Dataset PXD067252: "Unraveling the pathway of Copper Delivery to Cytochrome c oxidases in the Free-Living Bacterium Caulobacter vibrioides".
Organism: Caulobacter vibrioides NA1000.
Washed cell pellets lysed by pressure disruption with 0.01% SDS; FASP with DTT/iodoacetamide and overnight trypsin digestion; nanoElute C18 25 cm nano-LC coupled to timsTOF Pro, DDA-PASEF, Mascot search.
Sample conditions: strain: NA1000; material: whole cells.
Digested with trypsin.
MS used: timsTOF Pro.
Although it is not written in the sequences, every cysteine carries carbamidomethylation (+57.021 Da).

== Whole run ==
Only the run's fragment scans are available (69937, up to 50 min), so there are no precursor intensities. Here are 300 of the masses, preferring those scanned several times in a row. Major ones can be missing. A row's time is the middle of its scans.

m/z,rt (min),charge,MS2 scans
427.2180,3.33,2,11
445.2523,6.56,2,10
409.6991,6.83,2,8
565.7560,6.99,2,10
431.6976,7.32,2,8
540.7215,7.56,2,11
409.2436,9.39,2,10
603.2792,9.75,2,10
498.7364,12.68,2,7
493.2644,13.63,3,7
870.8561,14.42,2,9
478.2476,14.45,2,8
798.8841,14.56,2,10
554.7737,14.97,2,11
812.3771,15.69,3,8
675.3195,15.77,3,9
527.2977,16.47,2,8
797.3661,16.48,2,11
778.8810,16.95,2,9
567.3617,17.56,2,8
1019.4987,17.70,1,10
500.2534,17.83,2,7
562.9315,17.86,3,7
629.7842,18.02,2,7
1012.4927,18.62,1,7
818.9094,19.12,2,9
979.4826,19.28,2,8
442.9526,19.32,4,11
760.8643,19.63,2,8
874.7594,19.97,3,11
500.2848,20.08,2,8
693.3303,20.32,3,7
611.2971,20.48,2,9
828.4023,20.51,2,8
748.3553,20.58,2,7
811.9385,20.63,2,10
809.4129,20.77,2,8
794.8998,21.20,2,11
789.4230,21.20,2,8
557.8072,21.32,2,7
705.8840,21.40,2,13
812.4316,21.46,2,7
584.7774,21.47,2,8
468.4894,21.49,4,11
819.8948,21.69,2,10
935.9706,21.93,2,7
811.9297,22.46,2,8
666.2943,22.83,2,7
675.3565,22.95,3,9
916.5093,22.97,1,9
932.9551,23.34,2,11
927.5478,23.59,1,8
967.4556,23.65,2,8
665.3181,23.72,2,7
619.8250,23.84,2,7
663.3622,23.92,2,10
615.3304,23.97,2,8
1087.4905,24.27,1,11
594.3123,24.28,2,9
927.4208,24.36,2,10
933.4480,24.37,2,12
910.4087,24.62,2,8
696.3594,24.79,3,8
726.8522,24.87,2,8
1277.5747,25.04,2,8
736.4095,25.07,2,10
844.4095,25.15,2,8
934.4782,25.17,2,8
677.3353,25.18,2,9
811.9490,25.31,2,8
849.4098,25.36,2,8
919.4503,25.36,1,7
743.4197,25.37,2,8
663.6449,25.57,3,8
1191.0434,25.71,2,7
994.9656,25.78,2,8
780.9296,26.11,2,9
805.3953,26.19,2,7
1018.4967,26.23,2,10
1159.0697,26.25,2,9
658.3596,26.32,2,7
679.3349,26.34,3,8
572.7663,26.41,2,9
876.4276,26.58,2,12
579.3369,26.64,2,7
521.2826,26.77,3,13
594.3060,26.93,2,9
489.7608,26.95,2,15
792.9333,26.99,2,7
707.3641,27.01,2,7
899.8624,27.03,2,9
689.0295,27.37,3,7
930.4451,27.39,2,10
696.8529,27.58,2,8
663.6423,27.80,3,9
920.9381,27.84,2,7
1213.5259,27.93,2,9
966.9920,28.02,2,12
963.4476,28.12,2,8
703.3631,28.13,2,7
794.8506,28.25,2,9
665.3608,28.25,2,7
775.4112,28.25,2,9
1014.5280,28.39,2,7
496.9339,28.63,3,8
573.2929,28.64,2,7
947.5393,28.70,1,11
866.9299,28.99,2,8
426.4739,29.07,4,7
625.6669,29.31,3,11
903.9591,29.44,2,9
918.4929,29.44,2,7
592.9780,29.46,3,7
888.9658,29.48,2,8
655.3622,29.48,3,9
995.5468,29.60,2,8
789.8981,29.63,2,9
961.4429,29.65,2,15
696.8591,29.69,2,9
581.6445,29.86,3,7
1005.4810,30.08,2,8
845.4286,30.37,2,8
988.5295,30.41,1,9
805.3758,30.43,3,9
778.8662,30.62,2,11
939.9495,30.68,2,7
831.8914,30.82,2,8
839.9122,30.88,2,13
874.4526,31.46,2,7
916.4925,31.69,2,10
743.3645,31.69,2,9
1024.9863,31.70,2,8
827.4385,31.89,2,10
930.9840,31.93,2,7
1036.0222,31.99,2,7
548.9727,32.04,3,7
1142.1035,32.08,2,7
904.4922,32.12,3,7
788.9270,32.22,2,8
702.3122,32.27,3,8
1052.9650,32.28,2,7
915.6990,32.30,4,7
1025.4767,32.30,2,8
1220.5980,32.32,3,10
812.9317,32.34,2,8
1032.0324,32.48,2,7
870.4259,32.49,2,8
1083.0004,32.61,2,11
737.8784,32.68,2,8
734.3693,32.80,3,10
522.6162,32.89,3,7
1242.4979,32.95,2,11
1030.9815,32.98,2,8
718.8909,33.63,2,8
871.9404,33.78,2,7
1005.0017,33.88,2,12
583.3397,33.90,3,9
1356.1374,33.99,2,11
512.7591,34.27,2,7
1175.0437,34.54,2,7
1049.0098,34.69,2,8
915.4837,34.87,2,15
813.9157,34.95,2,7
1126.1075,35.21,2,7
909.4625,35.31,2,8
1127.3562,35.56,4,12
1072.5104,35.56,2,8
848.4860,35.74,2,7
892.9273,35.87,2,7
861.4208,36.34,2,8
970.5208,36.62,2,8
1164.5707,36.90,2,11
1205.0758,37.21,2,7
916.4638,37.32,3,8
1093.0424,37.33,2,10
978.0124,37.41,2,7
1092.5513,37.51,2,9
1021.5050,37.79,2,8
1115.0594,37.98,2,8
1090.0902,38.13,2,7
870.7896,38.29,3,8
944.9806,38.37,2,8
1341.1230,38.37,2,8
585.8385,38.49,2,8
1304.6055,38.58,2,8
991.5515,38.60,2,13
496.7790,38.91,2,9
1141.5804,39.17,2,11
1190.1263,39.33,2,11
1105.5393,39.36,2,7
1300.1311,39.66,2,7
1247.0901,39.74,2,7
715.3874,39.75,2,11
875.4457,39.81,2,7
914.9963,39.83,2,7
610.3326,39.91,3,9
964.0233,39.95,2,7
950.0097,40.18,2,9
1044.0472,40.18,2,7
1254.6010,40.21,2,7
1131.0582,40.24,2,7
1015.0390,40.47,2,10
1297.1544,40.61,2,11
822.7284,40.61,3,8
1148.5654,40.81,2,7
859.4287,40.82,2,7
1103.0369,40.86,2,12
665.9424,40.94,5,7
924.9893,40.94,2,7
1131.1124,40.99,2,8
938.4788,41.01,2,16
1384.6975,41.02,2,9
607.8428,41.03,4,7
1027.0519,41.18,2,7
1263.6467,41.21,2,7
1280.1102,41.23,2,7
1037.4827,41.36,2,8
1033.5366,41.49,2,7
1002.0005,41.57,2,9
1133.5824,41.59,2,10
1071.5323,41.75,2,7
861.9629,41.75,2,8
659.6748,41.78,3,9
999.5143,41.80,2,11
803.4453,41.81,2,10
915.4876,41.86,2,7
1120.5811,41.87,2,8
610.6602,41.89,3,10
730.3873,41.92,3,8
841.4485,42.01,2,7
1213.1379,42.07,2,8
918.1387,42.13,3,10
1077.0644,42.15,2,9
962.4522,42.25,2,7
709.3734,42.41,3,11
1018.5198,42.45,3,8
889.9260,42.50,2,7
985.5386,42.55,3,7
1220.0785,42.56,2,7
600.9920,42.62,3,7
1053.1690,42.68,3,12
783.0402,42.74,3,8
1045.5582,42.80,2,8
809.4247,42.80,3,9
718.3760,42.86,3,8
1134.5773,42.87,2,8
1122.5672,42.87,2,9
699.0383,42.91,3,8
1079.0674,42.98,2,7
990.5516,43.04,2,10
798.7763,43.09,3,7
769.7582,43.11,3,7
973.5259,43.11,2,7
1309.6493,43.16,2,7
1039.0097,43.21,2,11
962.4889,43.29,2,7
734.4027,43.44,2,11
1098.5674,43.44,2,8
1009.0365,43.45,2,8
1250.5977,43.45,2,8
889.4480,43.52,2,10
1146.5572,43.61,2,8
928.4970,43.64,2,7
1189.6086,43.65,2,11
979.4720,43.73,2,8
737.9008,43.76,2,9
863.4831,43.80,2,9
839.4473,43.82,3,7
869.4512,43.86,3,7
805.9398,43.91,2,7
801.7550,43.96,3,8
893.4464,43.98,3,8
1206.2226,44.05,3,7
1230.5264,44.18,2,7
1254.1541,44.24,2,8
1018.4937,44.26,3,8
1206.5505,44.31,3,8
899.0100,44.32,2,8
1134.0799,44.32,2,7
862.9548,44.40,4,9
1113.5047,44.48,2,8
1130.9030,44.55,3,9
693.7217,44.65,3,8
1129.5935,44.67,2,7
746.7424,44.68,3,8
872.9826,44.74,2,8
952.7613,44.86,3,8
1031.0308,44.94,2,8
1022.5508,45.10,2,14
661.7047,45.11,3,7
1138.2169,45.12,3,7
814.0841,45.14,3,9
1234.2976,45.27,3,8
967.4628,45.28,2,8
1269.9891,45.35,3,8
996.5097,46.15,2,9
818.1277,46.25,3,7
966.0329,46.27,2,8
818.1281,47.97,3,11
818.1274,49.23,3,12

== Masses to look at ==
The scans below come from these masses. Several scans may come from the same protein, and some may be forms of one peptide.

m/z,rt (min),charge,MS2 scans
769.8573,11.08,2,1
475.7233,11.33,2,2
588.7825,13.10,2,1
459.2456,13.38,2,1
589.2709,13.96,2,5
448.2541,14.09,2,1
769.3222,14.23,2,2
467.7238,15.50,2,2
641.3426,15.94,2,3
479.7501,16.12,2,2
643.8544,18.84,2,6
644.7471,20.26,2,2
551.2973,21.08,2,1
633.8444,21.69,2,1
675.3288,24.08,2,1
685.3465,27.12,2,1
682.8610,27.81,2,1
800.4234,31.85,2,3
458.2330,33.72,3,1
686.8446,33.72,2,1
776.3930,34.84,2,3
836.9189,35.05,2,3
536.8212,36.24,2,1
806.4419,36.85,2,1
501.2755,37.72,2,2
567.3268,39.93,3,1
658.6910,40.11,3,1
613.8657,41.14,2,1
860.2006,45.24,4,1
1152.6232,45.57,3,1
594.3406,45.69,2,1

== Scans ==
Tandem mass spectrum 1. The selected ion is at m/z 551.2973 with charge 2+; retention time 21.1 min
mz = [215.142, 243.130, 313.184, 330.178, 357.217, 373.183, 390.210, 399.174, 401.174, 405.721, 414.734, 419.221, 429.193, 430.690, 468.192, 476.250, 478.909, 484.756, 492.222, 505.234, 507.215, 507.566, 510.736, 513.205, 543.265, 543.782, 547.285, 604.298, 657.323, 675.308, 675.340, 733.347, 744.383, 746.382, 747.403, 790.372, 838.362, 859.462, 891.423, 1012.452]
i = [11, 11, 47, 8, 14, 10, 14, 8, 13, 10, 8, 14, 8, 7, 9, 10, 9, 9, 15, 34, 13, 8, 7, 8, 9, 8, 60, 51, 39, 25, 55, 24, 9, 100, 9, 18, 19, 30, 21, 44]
Hits:
1) LEIAQAGSGGAK (confidence 99%)
Explained peaks: 215.142 (a(2)); 243.130 (b(2)); 313.184 (internal IAQ); 419.221 (y(5)); 476.250 (y(6)); 547.285 (y(7)); 657.323 (y(8)-H2O); 675.340 (y(8)); 746.382 (y(9)); 859.462 (y(10))

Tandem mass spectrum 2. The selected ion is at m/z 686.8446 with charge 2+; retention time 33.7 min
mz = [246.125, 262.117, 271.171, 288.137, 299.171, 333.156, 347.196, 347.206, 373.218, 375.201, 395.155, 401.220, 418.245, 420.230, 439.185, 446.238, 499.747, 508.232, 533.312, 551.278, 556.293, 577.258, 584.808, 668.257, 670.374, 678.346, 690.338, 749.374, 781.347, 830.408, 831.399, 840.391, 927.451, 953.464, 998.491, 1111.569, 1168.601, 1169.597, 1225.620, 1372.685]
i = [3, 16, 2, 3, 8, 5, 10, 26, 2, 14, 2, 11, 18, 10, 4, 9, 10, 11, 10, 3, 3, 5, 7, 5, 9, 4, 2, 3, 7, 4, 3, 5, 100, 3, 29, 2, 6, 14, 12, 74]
Hits:
1) FGGLAPCHLCLK (confidence 99%)
Explained peaks: 262.117 (b(3)); 299.171 (internal GGLA); 347.206 (a(4)); 375.201 (b(4)); 418.245 (a(5)); 420.230 (y(3)); 446.238 (b(5)); 499.747 (y(8)²⁺); 508.232 (internal PCHL); 533.312 (y(4)); 556.293 (y(9)²⁺); 584.808 (y(10)²⁺); 670.374 (y(5)); 678.346 (p-NH3²⁺); 781.347 (internal PCHLCL); 830.408 (y(6)); 840.391 (b(8)); 927.451 (y(7)); 953.464 (b(9)); 998.491 (y(8)); 1111.569 (y(9)); 1168.601 (y(10)); 1225.620 (y(11)); 1372.685 (p)

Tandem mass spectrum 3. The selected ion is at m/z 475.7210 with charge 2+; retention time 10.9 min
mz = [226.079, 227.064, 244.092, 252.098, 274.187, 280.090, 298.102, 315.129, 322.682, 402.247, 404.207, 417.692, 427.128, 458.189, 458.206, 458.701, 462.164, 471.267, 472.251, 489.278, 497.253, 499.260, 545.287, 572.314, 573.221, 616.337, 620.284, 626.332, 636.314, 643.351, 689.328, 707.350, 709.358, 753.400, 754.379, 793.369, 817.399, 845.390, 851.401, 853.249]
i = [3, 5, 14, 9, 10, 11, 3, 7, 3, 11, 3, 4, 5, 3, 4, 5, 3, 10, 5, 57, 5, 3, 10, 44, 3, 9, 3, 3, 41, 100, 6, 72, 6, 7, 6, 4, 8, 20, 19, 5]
Hits:
1) DQAM[+15.9949]SQVR (confidence 99%)
Explained peaks: 226.079 (b(2)-H2O); 227.064 (b(2)-NH3); 244.092 (b(2)); 274.187 (y(2)); 298.102 (b(3)-NH3); 315.129 (b(3)); 402.247 (y(3)); 462.164 (b(4)); 471.267 (y(4)-H2O); 472.251 (y(4)-NH3); 489.278 (y(4)); 572.314 (y(5)-CH4SO); 636.314 (y(5)); 643.351 (y(6)-CH4SO); 689.328 (y(6)-H2O); 707.350 (y(6)); 817.399 (y(7)-H2O)

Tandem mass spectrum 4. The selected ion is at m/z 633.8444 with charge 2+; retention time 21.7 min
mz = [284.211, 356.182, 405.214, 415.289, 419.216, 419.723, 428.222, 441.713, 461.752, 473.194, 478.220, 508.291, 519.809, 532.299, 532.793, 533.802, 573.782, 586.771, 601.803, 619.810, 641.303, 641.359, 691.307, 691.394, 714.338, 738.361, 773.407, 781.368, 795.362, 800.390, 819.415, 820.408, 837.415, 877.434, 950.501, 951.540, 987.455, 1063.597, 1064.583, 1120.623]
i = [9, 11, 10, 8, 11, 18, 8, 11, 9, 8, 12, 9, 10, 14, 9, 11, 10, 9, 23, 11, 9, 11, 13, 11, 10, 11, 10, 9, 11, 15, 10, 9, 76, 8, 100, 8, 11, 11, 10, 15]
Hits:
1) KHVGGSGDVIIGQ (confidence 90%)
Explained peaks: 419.216 (b(9)²⁺); 532.299 (b(11)²⁺); 738.361 (b(8)); 819.415 (b(9)-H2O); 820.408 (b(9)-NH3); 837.415 (b(9)); 950.501 (b(10)); 1063.597 (b(11)); 1120.623 (b(12))

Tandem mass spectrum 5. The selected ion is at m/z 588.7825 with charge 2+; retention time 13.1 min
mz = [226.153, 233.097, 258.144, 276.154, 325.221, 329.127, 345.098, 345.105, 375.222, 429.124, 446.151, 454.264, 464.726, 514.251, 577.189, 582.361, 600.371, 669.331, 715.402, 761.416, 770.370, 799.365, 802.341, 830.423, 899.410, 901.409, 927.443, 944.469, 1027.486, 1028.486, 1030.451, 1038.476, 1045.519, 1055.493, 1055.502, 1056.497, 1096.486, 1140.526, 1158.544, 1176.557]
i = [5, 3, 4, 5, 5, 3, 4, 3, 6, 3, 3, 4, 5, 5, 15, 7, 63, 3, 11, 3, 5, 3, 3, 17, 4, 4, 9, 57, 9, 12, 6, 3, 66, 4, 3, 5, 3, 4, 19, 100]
Hits:
1) MTNDDPKVEK (confidence 99%)
Explained peaks: 226.153 (internal PK); 233.097 (b(2)); 258.144 (y(2)-H2O); 276.154 (y(2)); 325.221 (internal PKV); 329.127 (b(3)-H2O); 345.105 (internal NDD); 375.222 (y(3)); 446.151 (internal TNDD); 454.264 (internal PKVE); 514.251 (y(9)-H2O²⁺); 577.189 (b(5)); 582.361 (y(5)-H2O); 600.371 (y(5)); 715.402 (y(6)); 802.341 (b(7)); 830.423 (y(7)); 901.409 (b(8)); 927.443 (y(8)-NH3); 944.469 (y(8)); 1028.486 (y(9)-NH3); 1030.451 (b(9)); 1045.519 (y(9)); 1176.557 (p)

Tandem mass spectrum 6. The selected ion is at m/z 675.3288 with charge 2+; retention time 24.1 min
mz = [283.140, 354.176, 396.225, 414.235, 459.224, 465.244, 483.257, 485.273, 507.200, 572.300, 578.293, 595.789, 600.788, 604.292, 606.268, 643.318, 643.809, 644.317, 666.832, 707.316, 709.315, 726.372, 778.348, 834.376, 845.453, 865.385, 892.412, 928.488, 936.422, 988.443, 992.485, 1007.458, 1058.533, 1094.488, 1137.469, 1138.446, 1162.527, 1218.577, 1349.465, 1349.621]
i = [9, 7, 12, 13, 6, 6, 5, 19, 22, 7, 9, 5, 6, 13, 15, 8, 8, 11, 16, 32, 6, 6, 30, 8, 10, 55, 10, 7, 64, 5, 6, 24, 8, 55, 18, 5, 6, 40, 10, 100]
Hits:
1) AALSAASATVCDGR (confidence 99%)
Explained peaks: 396.225 (b(5)-H2O); 414.235 (b(5)); 485.273 (b(6)); 507.200 (y(4)); 572.300 (b(7)); 604.292 (y(12)²⁺); 606.268 (y(5)); 707.316 (y(6)); 726.372 (b(9)-H2O); 778.348 (y(7)); 865.385 (y(8)); 936.422 (y(9)); 1007.458 (y(10)); 1094.488 (y(11))

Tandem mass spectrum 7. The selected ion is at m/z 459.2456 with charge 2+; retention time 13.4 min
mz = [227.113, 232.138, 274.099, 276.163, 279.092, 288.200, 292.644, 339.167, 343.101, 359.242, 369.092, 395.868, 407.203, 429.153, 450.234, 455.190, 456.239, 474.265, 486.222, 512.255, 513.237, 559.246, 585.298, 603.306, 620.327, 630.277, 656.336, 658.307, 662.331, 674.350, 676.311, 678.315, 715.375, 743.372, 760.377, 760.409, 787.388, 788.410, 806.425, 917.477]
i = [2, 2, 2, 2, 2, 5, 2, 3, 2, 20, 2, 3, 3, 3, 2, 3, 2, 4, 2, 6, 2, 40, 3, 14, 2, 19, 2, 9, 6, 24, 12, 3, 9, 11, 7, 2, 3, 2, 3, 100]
Hits:
1) SRAEDALR (confidence 99%)
Explained peaks: 227.113 (b(2)-NH3); 288.200 (y(2)); 359.242 (y(3)); 450.234 (p-H2O²⁺); 474.265 (y(4)); 559.246 (b(5)); 585.298 (y(5)-H2O); 603.306 (y(5)); 630.277 (b(6)); 656.336 (y(6)-H2O); 674.350 (y(6)); 715.375 (a(7)); 743.372 (b(7)); 917.477 (p)

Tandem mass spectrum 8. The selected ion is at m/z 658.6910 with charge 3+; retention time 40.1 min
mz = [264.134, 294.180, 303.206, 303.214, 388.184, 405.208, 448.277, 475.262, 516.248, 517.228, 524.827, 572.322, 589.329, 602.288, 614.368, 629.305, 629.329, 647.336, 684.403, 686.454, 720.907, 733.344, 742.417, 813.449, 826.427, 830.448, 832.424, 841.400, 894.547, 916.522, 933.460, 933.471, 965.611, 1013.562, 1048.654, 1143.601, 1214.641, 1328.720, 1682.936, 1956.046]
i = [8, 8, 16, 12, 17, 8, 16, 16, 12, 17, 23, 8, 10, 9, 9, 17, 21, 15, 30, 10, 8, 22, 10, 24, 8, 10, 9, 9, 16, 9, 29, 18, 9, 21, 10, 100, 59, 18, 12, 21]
Hits:
1) QYIEILAPITVEEGDKR (confidence 99%)
Explained peaks: 264.134 (a(2)); 303.214 (y(2)); 388.184 (b(3)-NH3); 405.208 (b(3)); 475.262 (y(4)); 516.248 (b(4)-H2O); 517.228 (b(4)-NH3); 629.329 (b(5)-H2O); 647.336 (b(5)); 720.907 (y(13)²⁺); 733.344 (y(6)); 742.417 (b(6)-H2O); 813.449 (b(7)-H2O); 832.424 (y(7)); 933.460 (y(8)); 1143.601 (y(10)); 1214.641 (y(11)); 1682.936 (y(15))

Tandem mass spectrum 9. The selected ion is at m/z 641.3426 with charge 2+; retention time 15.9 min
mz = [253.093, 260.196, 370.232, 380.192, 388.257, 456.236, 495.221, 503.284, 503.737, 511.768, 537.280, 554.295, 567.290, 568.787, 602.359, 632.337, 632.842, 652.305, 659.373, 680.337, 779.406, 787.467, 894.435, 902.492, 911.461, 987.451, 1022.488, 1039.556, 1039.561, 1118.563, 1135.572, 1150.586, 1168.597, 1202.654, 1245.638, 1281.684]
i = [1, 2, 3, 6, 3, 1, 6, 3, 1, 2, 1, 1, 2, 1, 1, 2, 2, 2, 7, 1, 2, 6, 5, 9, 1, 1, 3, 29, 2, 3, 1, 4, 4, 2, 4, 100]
Hits:
1) LEHDKGVDQLK (confidence 99%)
Explained peaks: 253.093 (internal HD); 260.196 (y(2)); 380.192 (b(3)); 388.257 (y(3)); 495.221 (b(4)); 503.284 (y(4)); 511.768 (y(9)-NH3²⁺); 602.359 (y(5)); 632.337 (p-H2O²⁺); 632.842 (p-H2O²⁺ isotope); 659.373 (y(6)); 680.337 (b(6)); 779.406 (b(7)); 787.467 (y(7)); 894.435 (b(8)); 902.492 (y(8)); 1022.488 (b(9)); 1039.556 (y(9)); 1118.563 (b(10)-NH3); 1135.572 (b(10)); 1150.586 (y(10)-H2O); 1168.597 (y(10)); 1281.684 (p)

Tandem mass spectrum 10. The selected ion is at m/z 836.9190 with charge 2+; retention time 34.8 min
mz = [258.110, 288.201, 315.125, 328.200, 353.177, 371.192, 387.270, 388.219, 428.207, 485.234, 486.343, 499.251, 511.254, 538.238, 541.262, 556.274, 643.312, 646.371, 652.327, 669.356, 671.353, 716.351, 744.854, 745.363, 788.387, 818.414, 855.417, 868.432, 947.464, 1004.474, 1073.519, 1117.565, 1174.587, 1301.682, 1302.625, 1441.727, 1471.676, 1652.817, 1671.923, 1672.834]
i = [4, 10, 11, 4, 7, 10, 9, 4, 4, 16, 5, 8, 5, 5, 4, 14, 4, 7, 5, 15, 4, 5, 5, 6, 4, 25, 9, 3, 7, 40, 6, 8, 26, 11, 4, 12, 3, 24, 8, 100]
Hits:
1) ALGEQGLGEGDCVVLR (confidence 99%)
Explained peaks: 258.110 (internal EQ); 288.201 (y(2)); 353.177 (b(4)-H2O); 371.192 (b(4)); 387.270 (y(3)); 486.343 (y(4)); 499.251 (b(5)); 556.274 (b(6)); 643.312 (y(12)-NH3²⁺); 646.371 (y(5)); 652.327 (b(7)-NH3); 669.356 (b(7)); 716.351 (y(13)²⁺); 744.854 (y(14)²⁺); 745.363 (y(14)²⁺ isotope); 818.414 (y(7)); 855.417 (b(9)); 947.464 (y(8)); 1004.474 (y(9)); 1117.565 (y(10)); 1174.587 (y(11)); 1302.625 (y(12)); 1471.676 (y(14)-NH3); 1672.834 (p)

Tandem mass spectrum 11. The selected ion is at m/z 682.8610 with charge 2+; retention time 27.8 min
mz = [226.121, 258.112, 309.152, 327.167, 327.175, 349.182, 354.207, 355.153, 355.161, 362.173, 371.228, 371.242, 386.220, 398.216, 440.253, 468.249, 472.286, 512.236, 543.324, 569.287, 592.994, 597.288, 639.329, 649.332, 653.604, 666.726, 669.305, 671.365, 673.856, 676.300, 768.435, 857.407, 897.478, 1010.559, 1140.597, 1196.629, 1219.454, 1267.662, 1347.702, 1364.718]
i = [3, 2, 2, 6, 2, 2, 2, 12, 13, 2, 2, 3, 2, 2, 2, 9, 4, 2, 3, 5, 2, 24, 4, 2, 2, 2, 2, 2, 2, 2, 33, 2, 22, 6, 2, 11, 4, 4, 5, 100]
Hits:
1) PAGELEPQATPVR (confidence 99%)
Explained peaks: 226.121 (b(3)); 327.167 (a(4)); 355.161 (b(4)); 371.242 (y(3)); 440.253 (a(5)); 468.249 (b(5)); 472.286 (y(4)); 543.324 (y(5)); 597.288 (b(6)); 673.856 (p-H2O²⁺); 768.435 (y(7)); 897.478 (y(8)); 1010.559 (y(9)); 1196.629 (y(11)); 1267.662 (y(12)); 1364.718 (p)

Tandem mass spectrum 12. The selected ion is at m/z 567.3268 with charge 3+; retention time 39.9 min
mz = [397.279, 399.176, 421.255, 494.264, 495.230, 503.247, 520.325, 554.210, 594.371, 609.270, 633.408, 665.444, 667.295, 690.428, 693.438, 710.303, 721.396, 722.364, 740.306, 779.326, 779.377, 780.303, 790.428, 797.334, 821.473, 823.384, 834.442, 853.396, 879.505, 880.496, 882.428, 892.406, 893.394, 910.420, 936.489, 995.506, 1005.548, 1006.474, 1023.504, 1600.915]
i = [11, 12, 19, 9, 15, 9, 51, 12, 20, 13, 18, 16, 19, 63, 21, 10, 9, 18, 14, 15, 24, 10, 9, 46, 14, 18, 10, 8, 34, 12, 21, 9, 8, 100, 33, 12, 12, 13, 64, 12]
Hits:
1) VAVRPAVADMGIVFVR (confidence 99%)
Explained peaks: 421.255 (y(3)); 520.325 (y(4)); 594.371 (b(6)); 633.408 (y(5)); 665.444 (a(7)); 690.428 (y(6)); 693.438 (b(7)); 821.473 (y(7)); 879.505 (b(9)); 936.489 (y(8)); 1600.915 (y(15))

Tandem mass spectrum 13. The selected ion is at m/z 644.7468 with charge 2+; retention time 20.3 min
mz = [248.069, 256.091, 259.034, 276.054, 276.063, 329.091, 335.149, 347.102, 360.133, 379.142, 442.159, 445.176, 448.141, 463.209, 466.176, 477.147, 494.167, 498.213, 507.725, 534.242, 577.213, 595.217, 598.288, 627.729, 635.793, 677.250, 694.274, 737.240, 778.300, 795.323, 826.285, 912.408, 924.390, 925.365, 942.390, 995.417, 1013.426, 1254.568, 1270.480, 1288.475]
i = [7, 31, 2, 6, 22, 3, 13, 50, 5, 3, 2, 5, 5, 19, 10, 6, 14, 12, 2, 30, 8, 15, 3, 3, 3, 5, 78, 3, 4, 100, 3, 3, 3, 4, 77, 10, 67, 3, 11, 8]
Hits:
1) DCAFTCAQCR (confidence 99%)
Explained peaks: 248.069 (a(2)); 276.063 (b(2)); 329.091 (b(3)-H2O); 335.149 (y(2)); 347.102 (b(3)); 360.133 (internal CAQ); 379.142 (internal CAF); 463.209 (y(3)); 466.176 (a(4)); 494.167 (b(4)); 498.213 (y(8)-H2O²⁺); 534.242 (y(4)); 595.217 (b(5)); 677.250 (y(5)-NH3); 694.274 (y(5)); 737.240 (b(6)-H2O); 778.300 (y(6)-NH3); 795.323 (y(6)); 826.285 (b(7)); 925.365 (y(7)-NH3); 942.390 (y(7)); 995.417 (y(8)-H2O); 1013.426 (y(8))

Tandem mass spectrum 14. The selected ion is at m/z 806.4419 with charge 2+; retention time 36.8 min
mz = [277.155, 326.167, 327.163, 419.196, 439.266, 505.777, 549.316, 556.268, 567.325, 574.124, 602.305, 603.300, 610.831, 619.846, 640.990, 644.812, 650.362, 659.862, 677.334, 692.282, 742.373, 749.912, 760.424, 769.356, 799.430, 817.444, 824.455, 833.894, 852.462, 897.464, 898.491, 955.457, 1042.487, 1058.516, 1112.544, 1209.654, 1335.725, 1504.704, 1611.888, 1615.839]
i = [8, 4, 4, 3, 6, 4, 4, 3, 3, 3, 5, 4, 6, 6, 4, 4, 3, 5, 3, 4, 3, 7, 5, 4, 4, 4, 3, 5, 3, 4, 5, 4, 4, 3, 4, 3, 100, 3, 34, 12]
Hits:
1) LYPVELHIAGDGSLK (confidence 35%)
2) anything else (confidence 65%)
Explained peaks: 277.155 (b(2)); 505.777 (y(10)²⁺); 610.831 (y(12)-H2O²⁺); 619.846 (y(12)²⁺); 659.862 (y(13)-NH3²⁺); 749.912 (y(14)²⁺); 760.424 (y(8)); 852.462 (b(7)); 897.464 (y(9)); 1335.725 (y(13))

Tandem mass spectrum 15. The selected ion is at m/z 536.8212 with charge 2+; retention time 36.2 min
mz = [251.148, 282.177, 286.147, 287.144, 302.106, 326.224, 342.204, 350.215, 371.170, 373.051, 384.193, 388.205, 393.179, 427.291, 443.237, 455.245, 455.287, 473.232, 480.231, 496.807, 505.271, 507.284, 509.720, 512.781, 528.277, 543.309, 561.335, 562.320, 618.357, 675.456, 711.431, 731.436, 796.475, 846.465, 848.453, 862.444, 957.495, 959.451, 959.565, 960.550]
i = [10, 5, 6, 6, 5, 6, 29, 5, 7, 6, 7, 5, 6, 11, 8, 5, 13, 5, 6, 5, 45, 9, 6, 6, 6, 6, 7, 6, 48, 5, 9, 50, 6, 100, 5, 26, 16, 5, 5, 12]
Hits:
1) ILDLITTQR (confidence 99%)
Explained peaks: 286.147 (y(2)-NH3); 342.204 (b(3)); 427.291 (a(4)); 455.287 (b(4)); 505.271 (y(4)); 618.357 (y(5)); 731.436 (y(6)); 846.465 (y(7)); 959.565 (y(8))

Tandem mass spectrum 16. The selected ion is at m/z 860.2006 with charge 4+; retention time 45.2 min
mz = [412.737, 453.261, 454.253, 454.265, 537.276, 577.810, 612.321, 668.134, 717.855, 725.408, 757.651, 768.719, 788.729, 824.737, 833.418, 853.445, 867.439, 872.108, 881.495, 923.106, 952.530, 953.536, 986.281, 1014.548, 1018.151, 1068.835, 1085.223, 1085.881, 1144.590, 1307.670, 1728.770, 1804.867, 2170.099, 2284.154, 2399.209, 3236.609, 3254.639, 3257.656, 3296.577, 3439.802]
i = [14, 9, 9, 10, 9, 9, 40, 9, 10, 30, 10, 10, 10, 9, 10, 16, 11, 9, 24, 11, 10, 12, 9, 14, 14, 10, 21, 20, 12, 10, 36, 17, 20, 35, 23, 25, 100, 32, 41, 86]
Hits:
1) LAPELLDHPLKPTALVCANDDMAAGVLSAAHAR (confidence 90%)
Explained peaks: 412.737 (y(8)²⁺); 454.253 (y(4)); 577.810 (y(12)²⁺); 612.321 (y(6)); 725.408 (y(7)); 872.108 (b(25)³⁺); 881.495 (y(9)); 952.530 (y(10)); 953.536 (y(10) isotope); 1085.223 (y(31)³⁺); 1307.670 (b(25)²⁺); 2284.154 (b(21)); 3236.609 (y(31)-NH3)

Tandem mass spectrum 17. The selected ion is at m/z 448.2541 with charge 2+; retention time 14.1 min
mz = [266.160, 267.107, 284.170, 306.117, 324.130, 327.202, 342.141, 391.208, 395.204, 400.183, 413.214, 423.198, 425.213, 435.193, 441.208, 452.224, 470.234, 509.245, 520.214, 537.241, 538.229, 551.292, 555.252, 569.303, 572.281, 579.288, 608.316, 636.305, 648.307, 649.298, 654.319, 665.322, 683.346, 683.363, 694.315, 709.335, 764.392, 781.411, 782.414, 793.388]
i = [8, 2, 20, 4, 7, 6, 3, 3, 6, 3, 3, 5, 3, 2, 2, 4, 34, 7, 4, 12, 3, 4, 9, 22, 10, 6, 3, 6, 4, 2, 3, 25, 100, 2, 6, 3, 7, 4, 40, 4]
Hits:
1) IVNVGEHK (confidence 99%)
Explained peaks: 266.160 (y(2)-H2O); 267.107 (internal EH); 284.170 (y(2)); 327.202 (b(3)); 395.204 (y(3)-H2O); 400.183 (internal NVGE); 413.214 (y(3)); 423.198 (internal VGEH); 452.224 (y(4)-H2O); 470.234 (y(4)); 551.292 (y(5)-H2O); 569.303 (y(5)); 683.346 (y(6)); 782.414 (y(7))
Probably mixed in: EGHFYSR (2+, m/z 448.21): 324.130 (b(3)); 425.213 (y(3)); 572.281 (y(4)); 709.335 (y(5))

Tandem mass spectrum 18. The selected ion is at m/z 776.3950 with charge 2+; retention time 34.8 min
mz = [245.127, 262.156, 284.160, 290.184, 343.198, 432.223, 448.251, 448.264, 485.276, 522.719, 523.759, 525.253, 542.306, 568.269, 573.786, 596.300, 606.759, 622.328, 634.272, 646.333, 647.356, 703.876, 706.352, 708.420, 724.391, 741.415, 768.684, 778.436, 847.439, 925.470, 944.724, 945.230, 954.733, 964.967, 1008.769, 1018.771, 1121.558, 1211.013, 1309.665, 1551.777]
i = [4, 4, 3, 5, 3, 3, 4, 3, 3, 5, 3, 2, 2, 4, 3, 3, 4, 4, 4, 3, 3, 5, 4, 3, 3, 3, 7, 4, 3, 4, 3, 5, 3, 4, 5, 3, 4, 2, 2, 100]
Hits:
1) FPVSQFEASAAQAAK (confidence 60%)
2) anything else (confidence 40%)
Explained peaks: 245.127 (b(2)); 706.352 (b(6)); 1121.558 (y(11)); 1551.777 (p)

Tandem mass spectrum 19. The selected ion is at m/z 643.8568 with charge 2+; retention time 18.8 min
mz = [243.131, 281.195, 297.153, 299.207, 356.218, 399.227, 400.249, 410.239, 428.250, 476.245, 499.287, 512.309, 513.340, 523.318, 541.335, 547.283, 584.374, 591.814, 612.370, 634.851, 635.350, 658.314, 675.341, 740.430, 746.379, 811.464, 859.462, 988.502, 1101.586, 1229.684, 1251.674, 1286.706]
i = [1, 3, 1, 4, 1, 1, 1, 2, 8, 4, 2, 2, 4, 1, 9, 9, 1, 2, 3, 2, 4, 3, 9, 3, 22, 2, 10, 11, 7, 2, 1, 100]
Compared with scan 1, this peptide measures about 185.12 Da heavier. Recurring here: scan 1's y(6), y(7), y(8), y(9) and y(10). Moved by the same mass: scan 1's b(2) to 428.250 (b(4) here).
Hits:
1) GKLEIAQAGSGGAK (confidence 99%)
Explained peaks: 281.195 (b(3)-H2O); 299.207 (b(3)); 356.218 (internal LEI); 410.239 (b(4)-H2O); 428.250 (b(4)); 476.245 (y(6)); 513.340 (a(5)); 523.318 (b(5)-H2O); 541.335 (b(5)); 547.283 (y(7)); 584.374 (a(6)); 612.370 (b(6)); 634.851 (p-H2O²⁺); 658.314 (y(8)-NH3); 675.341 (y(8)); 740.430 (b(7)); 746.379 (y(9)); 811.464 (b(8)); 859.462 (y(10)); 988.502 (y(11)); 1101.586 (y(12)); 1229.684 (y(13)); 1286.706 (p)

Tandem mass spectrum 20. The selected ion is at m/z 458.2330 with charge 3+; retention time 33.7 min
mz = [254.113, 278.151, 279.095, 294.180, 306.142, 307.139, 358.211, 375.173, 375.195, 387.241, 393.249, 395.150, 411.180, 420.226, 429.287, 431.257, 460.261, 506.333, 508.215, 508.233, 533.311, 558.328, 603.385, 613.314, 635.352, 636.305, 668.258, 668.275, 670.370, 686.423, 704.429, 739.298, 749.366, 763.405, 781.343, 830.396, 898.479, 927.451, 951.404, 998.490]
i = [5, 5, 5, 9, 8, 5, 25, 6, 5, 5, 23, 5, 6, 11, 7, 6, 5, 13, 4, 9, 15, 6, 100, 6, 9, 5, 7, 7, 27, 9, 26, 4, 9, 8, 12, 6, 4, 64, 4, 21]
The same neutral mass as scan 2, at another charge and at about the same time. The peaks in common include scan 2's y(3), y(4), y(5), y(6), y(7) and y(8).
Hits:
1) FGGLAPCHLCLK (confidence 99%)
Explained peaks: 395.150 (internal PCH); 411.180 (internal CHL); 420.226 (y(3)); 508.233 (internal PCHL); 533.311 (y(4)); 613.314 (y(11)²⁺); 670.370 (y(5)); 781.343 (internal PCHLCL); 830.396 (y(6)); 927.451 (y(7)); 998.490 (y(8))
Probably mixed in: DPTPLFVK (2+, m/z 458.76): 393.249 (y(3)); 506.333 (y(4)); 603.385 (y(5)); 704.429 (y(6))

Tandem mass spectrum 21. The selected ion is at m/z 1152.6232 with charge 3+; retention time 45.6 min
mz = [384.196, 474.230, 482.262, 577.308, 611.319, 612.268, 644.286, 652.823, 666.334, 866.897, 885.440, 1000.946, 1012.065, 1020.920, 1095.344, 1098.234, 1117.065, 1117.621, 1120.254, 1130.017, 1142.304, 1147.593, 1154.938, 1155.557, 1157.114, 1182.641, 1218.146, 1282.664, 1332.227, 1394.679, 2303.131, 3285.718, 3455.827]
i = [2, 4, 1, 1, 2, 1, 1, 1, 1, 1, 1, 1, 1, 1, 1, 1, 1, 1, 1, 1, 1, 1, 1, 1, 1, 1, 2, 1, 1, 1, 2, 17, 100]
Hits:
1) VAPDVEALVQAETIAVHAGPRPYEDQAVLGAIR (confidence 60%)
2) anything else (confidence 40%)
Explained peaks: 482.262 (b(5)); 1117.621 (y(21)²⁺); 3285.718 (y(31)); 3455.827 (p)

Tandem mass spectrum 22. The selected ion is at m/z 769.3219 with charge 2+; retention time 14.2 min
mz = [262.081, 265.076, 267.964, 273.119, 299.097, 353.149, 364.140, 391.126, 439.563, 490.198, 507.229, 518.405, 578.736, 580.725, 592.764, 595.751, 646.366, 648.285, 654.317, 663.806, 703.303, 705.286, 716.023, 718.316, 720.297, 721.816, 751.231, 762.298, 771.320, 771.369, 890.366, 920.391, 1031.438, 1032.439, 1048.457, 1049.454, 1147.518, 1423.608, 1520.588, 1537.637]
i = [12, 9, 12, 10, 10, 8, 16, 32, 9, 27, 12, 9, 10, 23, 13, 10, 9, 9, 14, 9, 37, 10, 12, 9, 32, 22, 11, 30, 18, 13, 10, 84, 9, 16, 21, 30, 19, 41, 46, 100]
Hits: unidentified

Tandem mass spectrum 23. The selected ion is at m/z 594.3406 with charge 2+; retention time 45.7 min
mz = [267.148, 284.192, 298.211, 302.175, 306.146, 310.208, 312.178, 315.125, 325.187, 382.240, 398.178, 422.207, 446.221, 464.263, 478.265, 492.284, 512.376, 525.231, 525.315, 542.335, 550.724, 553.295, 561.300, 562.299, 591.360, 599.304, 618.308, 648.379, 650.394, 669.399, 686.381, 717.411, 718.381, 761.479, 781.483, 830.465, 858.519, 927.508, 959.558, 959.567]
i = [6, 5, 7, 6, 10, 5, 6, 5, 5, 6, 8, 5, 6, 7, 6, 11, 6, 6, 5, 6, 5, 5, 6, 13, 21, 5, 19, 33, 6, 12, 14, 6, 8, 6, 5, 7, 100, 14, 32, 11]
Hits:
1) EVTPLGVLFGR (confidence 99%)
Explained peaks: 302.175 (a(3)); 492.284 (y(4)); 591.360 (y(5)); 648.379 (y(6)); 761.479 (y(7)); 858.519 (y(8)); 959.567 (y(9))

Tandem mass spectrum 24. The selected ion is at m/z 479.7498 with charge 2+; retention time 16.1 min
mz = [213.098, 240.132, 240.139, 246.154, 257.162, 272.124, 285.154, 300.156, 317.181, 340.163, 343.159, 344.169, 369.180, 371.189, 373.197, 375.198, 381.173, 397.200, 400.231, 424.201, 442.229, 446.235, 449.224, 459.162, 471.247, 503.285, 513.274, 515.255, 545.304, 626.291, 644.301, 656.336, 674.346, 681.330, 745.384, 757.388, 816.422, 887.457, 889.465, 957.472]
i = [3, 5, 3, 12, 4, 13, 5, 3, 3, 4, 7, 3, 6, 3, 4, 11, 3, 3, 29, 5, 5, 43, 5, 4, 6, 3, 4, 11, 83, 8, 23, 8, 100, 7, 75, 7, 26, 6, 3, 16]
Hits:
1) AAAAEVAEAR (confidence 99%)
Explained peaks: 246.154 (y(2)); 257.162 (a(4)); 272.124 (internal AAE); 285.154 (b(4)); 300.156 (internal AEV); 343.159 (internal AAAE); 371.189 (internal AAEV); 373.197 (y(7)²⁺); 375.198 (y(3)); 446.235 (y(4)); 545.304 (y(5)); 656.336 (y(6)-H2O); 674.346 (y(6)); 745.384 (y(7)); 816.422 (y(8)); 887.457 (y(9))

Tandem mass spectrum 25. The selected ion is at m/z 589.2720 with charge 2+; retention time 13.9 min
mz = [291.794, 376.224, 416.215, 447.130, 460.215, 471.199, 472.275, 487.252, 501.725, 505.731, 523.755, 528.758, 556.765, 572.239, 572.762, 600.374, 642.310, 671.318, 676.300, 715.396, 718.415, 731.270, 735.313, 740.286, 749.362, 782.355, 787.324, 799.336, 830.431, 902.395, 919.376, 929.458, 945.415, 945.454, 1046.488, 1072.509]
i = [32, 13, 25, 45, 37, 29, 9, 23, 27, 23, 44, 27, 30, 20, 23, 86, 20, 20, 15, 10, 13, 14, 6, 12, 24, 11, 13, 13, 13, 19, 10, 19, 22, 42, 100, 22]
Relative to scan 5, the neutral mass is about 0.98 Da heavier. Shared peaks include scan 5's y(5), y(6) and y(7). Moved by the same mass: scan 5's b(8) to 902.395, y(8) to 945.454.
Hits:
1) MTN[+0.9840]DDPKVEK (confidence 99%)
Explained peaks: 523.755 (y(9)²⁺); 600.374 (y(5)); 715.396 (y(6)); 830.431 (y(7)); 902.395 (b(8)); 945.454 (y(8))

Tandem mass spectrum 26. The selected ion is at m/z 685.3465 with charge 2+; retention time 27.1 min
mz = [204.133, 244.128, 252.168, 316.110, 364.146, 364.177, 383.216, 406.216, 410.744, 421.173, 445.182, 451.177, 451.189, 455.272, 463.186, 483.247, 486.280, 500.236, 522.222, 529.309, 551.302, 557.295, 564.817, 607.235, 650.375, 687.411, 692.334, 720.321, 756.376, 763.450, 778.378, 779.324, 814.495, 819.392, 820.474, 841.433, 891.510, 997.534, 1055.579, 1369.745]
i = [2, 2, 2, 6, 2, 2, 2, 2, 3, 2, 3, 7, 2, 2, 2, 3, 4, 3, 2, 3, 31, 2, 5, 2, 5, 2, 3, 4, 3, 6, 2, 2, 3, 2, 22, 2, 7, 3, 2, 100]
Hits:
1) AEDYAGLVPAHAR (confidence 99%)
Explained peaks: 316.110 (b(3)); 383.216 (y(3)); 410.744 (y(8)²⁺); 551.302 (y(5)); 607.235 (b(6)); 650.375 (y(6)); 720.321 (b(7)); 763.450 (y(7)); 819.392 (b(8)); 820.474 (y(8)); 891.510 (y(9))

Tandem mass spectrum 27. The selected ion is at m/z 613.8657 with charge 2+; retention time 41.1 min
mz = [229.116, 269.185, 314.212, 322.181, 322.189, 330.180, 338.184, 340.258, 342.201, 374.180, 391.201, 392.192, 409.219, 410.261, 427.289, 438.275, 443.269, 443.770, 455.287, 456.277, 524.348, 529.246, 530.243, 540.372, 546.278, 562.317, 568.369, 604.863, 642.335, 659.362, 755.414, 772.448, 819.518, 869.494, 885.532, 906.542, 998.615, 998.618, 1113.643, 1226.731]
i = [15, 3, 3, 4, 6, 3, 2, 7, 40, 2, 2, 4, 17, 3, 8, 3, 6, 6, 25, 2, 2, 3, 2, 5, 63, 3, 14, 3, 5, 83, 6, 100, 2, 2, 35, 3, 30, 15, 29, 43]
Hits:
1) IDLLLIHSFR (confidence 99%)
Explained peaks: 229.116 (b(2)); 322.189 (y(2)); 338.184 (internal IHS); 340.258 (internal LLL); 342.201 (b(3)); 392.192 (y(3)-NH3); 409.219 (y(3)); 427.289 (a(4)); 443.269 (y(7)²⁺); 455.287 (b(4)); 529.246 (y(4)-NH3); 540.372 (a(5)); 546.278 (y(4)); 568.369 (b(5)); 604.863 (p-H2O²⁺); 642.335 (y(5)-NH3); 659.362 (y(5)); 755.414 (y(6)-NH3); 772.448 (y(6)); 885.532 (y(7)); 998.615 (y(8)); 1113.643 (y(9)); 1226.731 (p)

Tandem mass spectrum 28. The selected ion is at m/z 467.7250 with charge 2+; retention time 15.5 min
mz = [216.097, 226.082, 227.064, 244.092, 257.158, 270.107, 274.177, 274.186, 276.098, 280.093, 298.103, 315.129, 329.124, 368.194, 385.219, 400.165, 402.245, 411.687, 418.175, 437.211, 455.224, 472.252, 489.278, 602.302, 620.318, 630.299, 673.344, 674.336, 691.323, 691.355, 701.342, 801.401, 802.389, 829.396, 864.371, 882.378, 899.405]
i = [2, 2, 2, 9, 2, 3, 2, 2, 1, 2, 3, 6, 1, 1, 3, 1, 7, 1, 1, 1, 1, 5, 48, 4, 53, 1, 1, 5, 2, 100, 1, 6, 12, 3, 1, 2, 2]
Against scan 3, this peptide measures about 15.99 Da lighter. The peaks in common include scan 3's b(2), b(3), y(2), y(3) and y(4). Moved by the same mass: scan 3's y(5) to 620.318, y(6) to 691.355.
Hits:
1) DQAMSQVR (confidence 99%)
Explained peaks: 216.097 (a(2)); 226.082 (b(2)-H2O); 227.064 (b(2)-NH3); 244.092 (b(2)); 257.158 (y(2)-NH3); 274.186 (y(2)); 298.103 (b(3)-NH3); 315.129 (b(3)); 385.219 (y(3)-NH3); 402.245 (y(3)); 418.175 (internal QAMS); 472.252 (y(4)-NH3); 489.278 (y(4)); 602.302 (y(5)-H2O); 620.318 (y(5)); 673.344 (y(6)-H2O); 691.355 (y(6)); 801.401 (y(7)-H2O); 802.389 (y(7)-NH3)

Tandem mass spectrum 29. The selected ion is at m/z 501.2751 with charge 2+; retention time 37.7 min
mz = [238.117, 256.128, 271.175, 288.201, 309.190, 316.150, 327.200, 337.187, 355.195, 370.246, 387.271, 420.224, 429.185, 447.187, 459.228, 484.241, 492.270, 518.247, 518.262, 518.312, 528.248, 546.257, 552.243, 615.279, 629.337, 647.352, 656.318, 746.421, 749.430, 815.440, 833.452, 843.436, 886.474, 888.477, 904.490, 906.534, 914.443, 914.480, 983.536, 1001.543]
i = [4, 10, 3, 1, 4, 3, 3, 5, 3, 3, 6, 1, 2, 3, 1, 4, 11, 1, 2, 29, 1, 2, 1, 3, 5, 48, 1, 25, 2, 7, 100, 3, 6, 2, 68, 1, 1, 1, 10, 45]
Hits: unknown

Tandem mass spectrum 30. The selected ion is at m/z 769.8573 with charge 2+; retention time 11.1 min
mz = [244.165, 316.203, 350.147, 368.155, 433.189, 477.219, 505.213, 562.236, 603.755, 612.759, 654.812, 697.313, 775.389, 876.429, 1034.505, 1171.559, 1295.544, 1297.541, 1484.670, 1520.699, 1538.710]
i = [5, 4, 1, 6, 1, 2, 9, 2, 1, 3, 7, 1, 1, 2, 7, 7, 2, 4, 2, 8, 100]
Hits:
1) TEHHGTTETTEAPK (confidence 99%)
Explained peaks: 244.165 (y(2)); 350.147 (b(3)-H2O); 368.155 (b(3)); 433.189 (internal TTET); 477.219 (a(4)); 505.213 (b(4)); 562.236 (b(5)); 603.755 (b(11)-H2O²⁺); 612.759 (b(11)²⁺); 654.812 (y(12)²⁺); 876.429 (y(8)); 1034.505 (y(10)); 1171.559 (y(11)); 1295.544 (b(12)); 1538.710 (p)

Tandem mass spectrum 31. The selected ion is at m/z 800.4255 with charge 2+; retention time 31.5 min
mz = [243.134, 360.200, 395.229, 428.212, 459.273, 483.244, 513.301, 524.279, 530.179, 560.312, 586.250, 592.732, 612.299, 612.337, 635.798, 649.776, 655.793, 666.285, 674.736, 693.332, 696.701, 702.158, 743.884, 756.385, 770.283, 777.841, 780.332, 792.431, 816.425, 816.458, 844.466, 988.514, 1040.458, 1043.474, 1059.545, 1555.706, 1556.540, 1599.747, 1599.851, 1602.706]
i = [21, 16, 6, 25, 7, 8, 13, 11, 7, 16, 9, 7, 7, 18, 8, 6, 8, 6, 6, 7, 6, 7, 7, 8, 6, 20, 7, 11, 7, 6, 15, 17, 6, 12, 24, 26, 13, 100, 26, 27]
Hits:
1) LEANIAGSGNITVAGGR (confidence 99%)
Explained peaks: 243.134 (b(2)); 360.200 (y(4)); 428.212 (b(4)); 459.273 (y(5)); 524.279 (b(5)-NH3); 560.312 (y(6)); 612.337 (b(6)); 743.884 (y(16)²⁺); 756.385 (b(8)); 844.466 (y(9)); 988.514 (y(11)); 1059.545 (y(12)); 1599.851 (p)

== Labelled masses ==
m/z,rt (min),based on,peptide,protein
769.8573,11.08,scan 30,TEHHGTTETTEAPK,atpF
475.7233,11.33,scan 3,DQAM[+15.9949]SQVR,atpF
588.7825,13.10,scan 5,MTNDDPKVEK,Disulfide bond formation protein B (A0A0H3CBN9)
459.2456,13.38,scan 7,SRAEDALR,DeoR-family transcriptional regulator (A0A0H3C5Q6)
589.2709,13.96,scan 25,MTN[+0.9840]DDPKVEK,Disulfide bond formation protein B (A0A0H3CBN9)
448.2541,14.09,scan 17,IVNVGEHK,GT1-family glycosyltransferase (A0A0H3C3T2)
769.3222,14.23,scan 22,unknown,-
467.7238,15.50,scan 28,DQAMSQVR,atpF
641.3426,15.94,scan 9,LEHDKGVDQLK,GT1-family glycosyltransferase (A0A0H3C3T2)
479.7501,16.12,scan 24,AAAAEVAEAR,atpF
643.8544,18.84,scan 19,GKLEIAQAGSGGAK,Putative auto-transporter adhesin head GIN domain-containing protein (A0A0H3C707)
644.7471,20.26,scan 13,DCAFTCAQCR,GT1-family glycosyltransferase (A0A0H3C3T2)
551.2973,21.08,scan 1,LEIAQAGSGGAK,Putative auto-transporter adhesin head GIN domain-containing protein (A0A0H3C707)
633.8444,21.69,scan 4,KHVGGSGDVIIGQ,Putative auto-transporter adhesin head GIN domain-containing protein (A0A0H3C707)
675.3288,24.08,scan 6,AALSAASATVCDGR,flmD
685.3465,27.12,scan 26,AEDYAGLVPAHAR,flmD
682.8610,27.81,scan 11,PAGELEPQATPVR,Disulfide bond formation protein B (A0A0H3CBN9)
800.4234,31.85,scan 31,LEANIAGSGNITVAGGR,Putative auto-transporter adhesin head GIN domain-containing protein (A0A0H3C707)
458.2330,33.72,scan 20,FGGLAPCHLCLK,Disulfide bond formation protein B (A0A0H3CBN9)
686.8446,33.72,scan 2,FGGLAPCHLCLK,Disulfide bond formation protein B (A0A0H3CBN9)
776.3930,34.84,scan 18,FPVSQFEASAAQAAK (uncertain),"ArsR-family transcriptional regulator (A0A0H3CDJ3), if the peptide is right"
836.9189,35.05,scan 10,ALGEQGLGEGDCVVLR,SalR-family ligand-binding transcriptional regulator (A0A0H3C973)
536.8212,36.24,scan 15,ILDLITTQR,SalR-family ligand-binding transcriptional regulator (A0A0H3C973)
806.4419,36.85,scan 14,LYPVELHIAGDGSLK (only a guess),"GT1-family glycosyltransferase (A0A0H3C3T2), if the peptide is right"
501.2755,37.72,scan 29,unknown,-
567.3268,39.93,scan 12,VAVRPAVADMGIVFVR,lpxC
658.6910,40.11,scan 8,QYIEILAPITVEEGDKR,lpxC
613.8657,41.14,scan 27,IDLLLIHSFR,GT1-family glycosyltransferase (A0A0H3C3T2)
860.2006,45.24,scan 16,LAPELLDHPLKPTALVCANDDMAAGVLSAAHAR,SalR-family ligand-binding transcriptional regulator (A0A0H3C973)
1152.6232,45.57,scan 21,VAPDVEALVQAETIAVHAGPRPYEDQAVLGAIR (uncertain),"DeoR-family transcriptional regulator (A0A0H3C5Q6), if the peptide is right"
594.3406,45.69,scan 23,EVTPLGVLFGR,DeoR-family transcriptional regulator (A0A0H3C5Q6)

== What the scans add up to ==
- Scans 1, 4, 19 and 31: 4 peptides of Putative auto-transporter adhesin head GIN domain-containing protein (CCNA_01303, A0A0H3C707). These scans cover residues 149-162, 207-223 and 267-279 of its 279 residues.
- Scans 2, 5, 11, 20 and 25: 3 peptides of Disulfide bond formation protein B (CCNA_02279, A0A0H3CBN9). These scans cover residues 1-10, 13-25 and 70-81 of its 209 residues.
- Scans 3, 24, 28 and 30: 3 peptides of ATP synthase subunit b (atpF, A0A0H3C3F7). These scans cover residues 3-16, 87-96 and 141-148 of its 177 residues.
- Scans 6 and 26: 2 peptides of SpsG-related polysaccharide biosynthesis protein (flmD, A0A0H3CDI2). These scans cover residues 114-126 and 301-314 of its 329 residues.
- Scans 7 and 23: 2 peptides of DeoR-family transcriptional regulator (CCNA_01151, A0A0H3C5Q6). These scans cover residues 179-189 and 254-261 of its 327 residues. Scan 21 may belong here too.
- Scans 8 and 12: 2 peptides of UDP-3-O-acyl-N-acetylglucosamine deacetylase (lpxC, A0A0H3C9F2). These scans cover residues 30-45 and 133-149 of its 298 residues.
- Scans 9, 13, 17 and 27: 4 peptides of GT1-family glycosyltransferase (CCNA_00469, A0A0H3C3T2). These scans cover residues 52-59, 105-114, 153-162 and 233-243 of its 407 residues. Scan 14 may belong here too.
- Scans 10, 15 and 16: 3 peptides of SalR-family ligand-binding transcriptional regulator (CCNA_01829, A0A0H3C973). These scans cover residues 117-125, 213-228 and 239-271 of its 348 residues.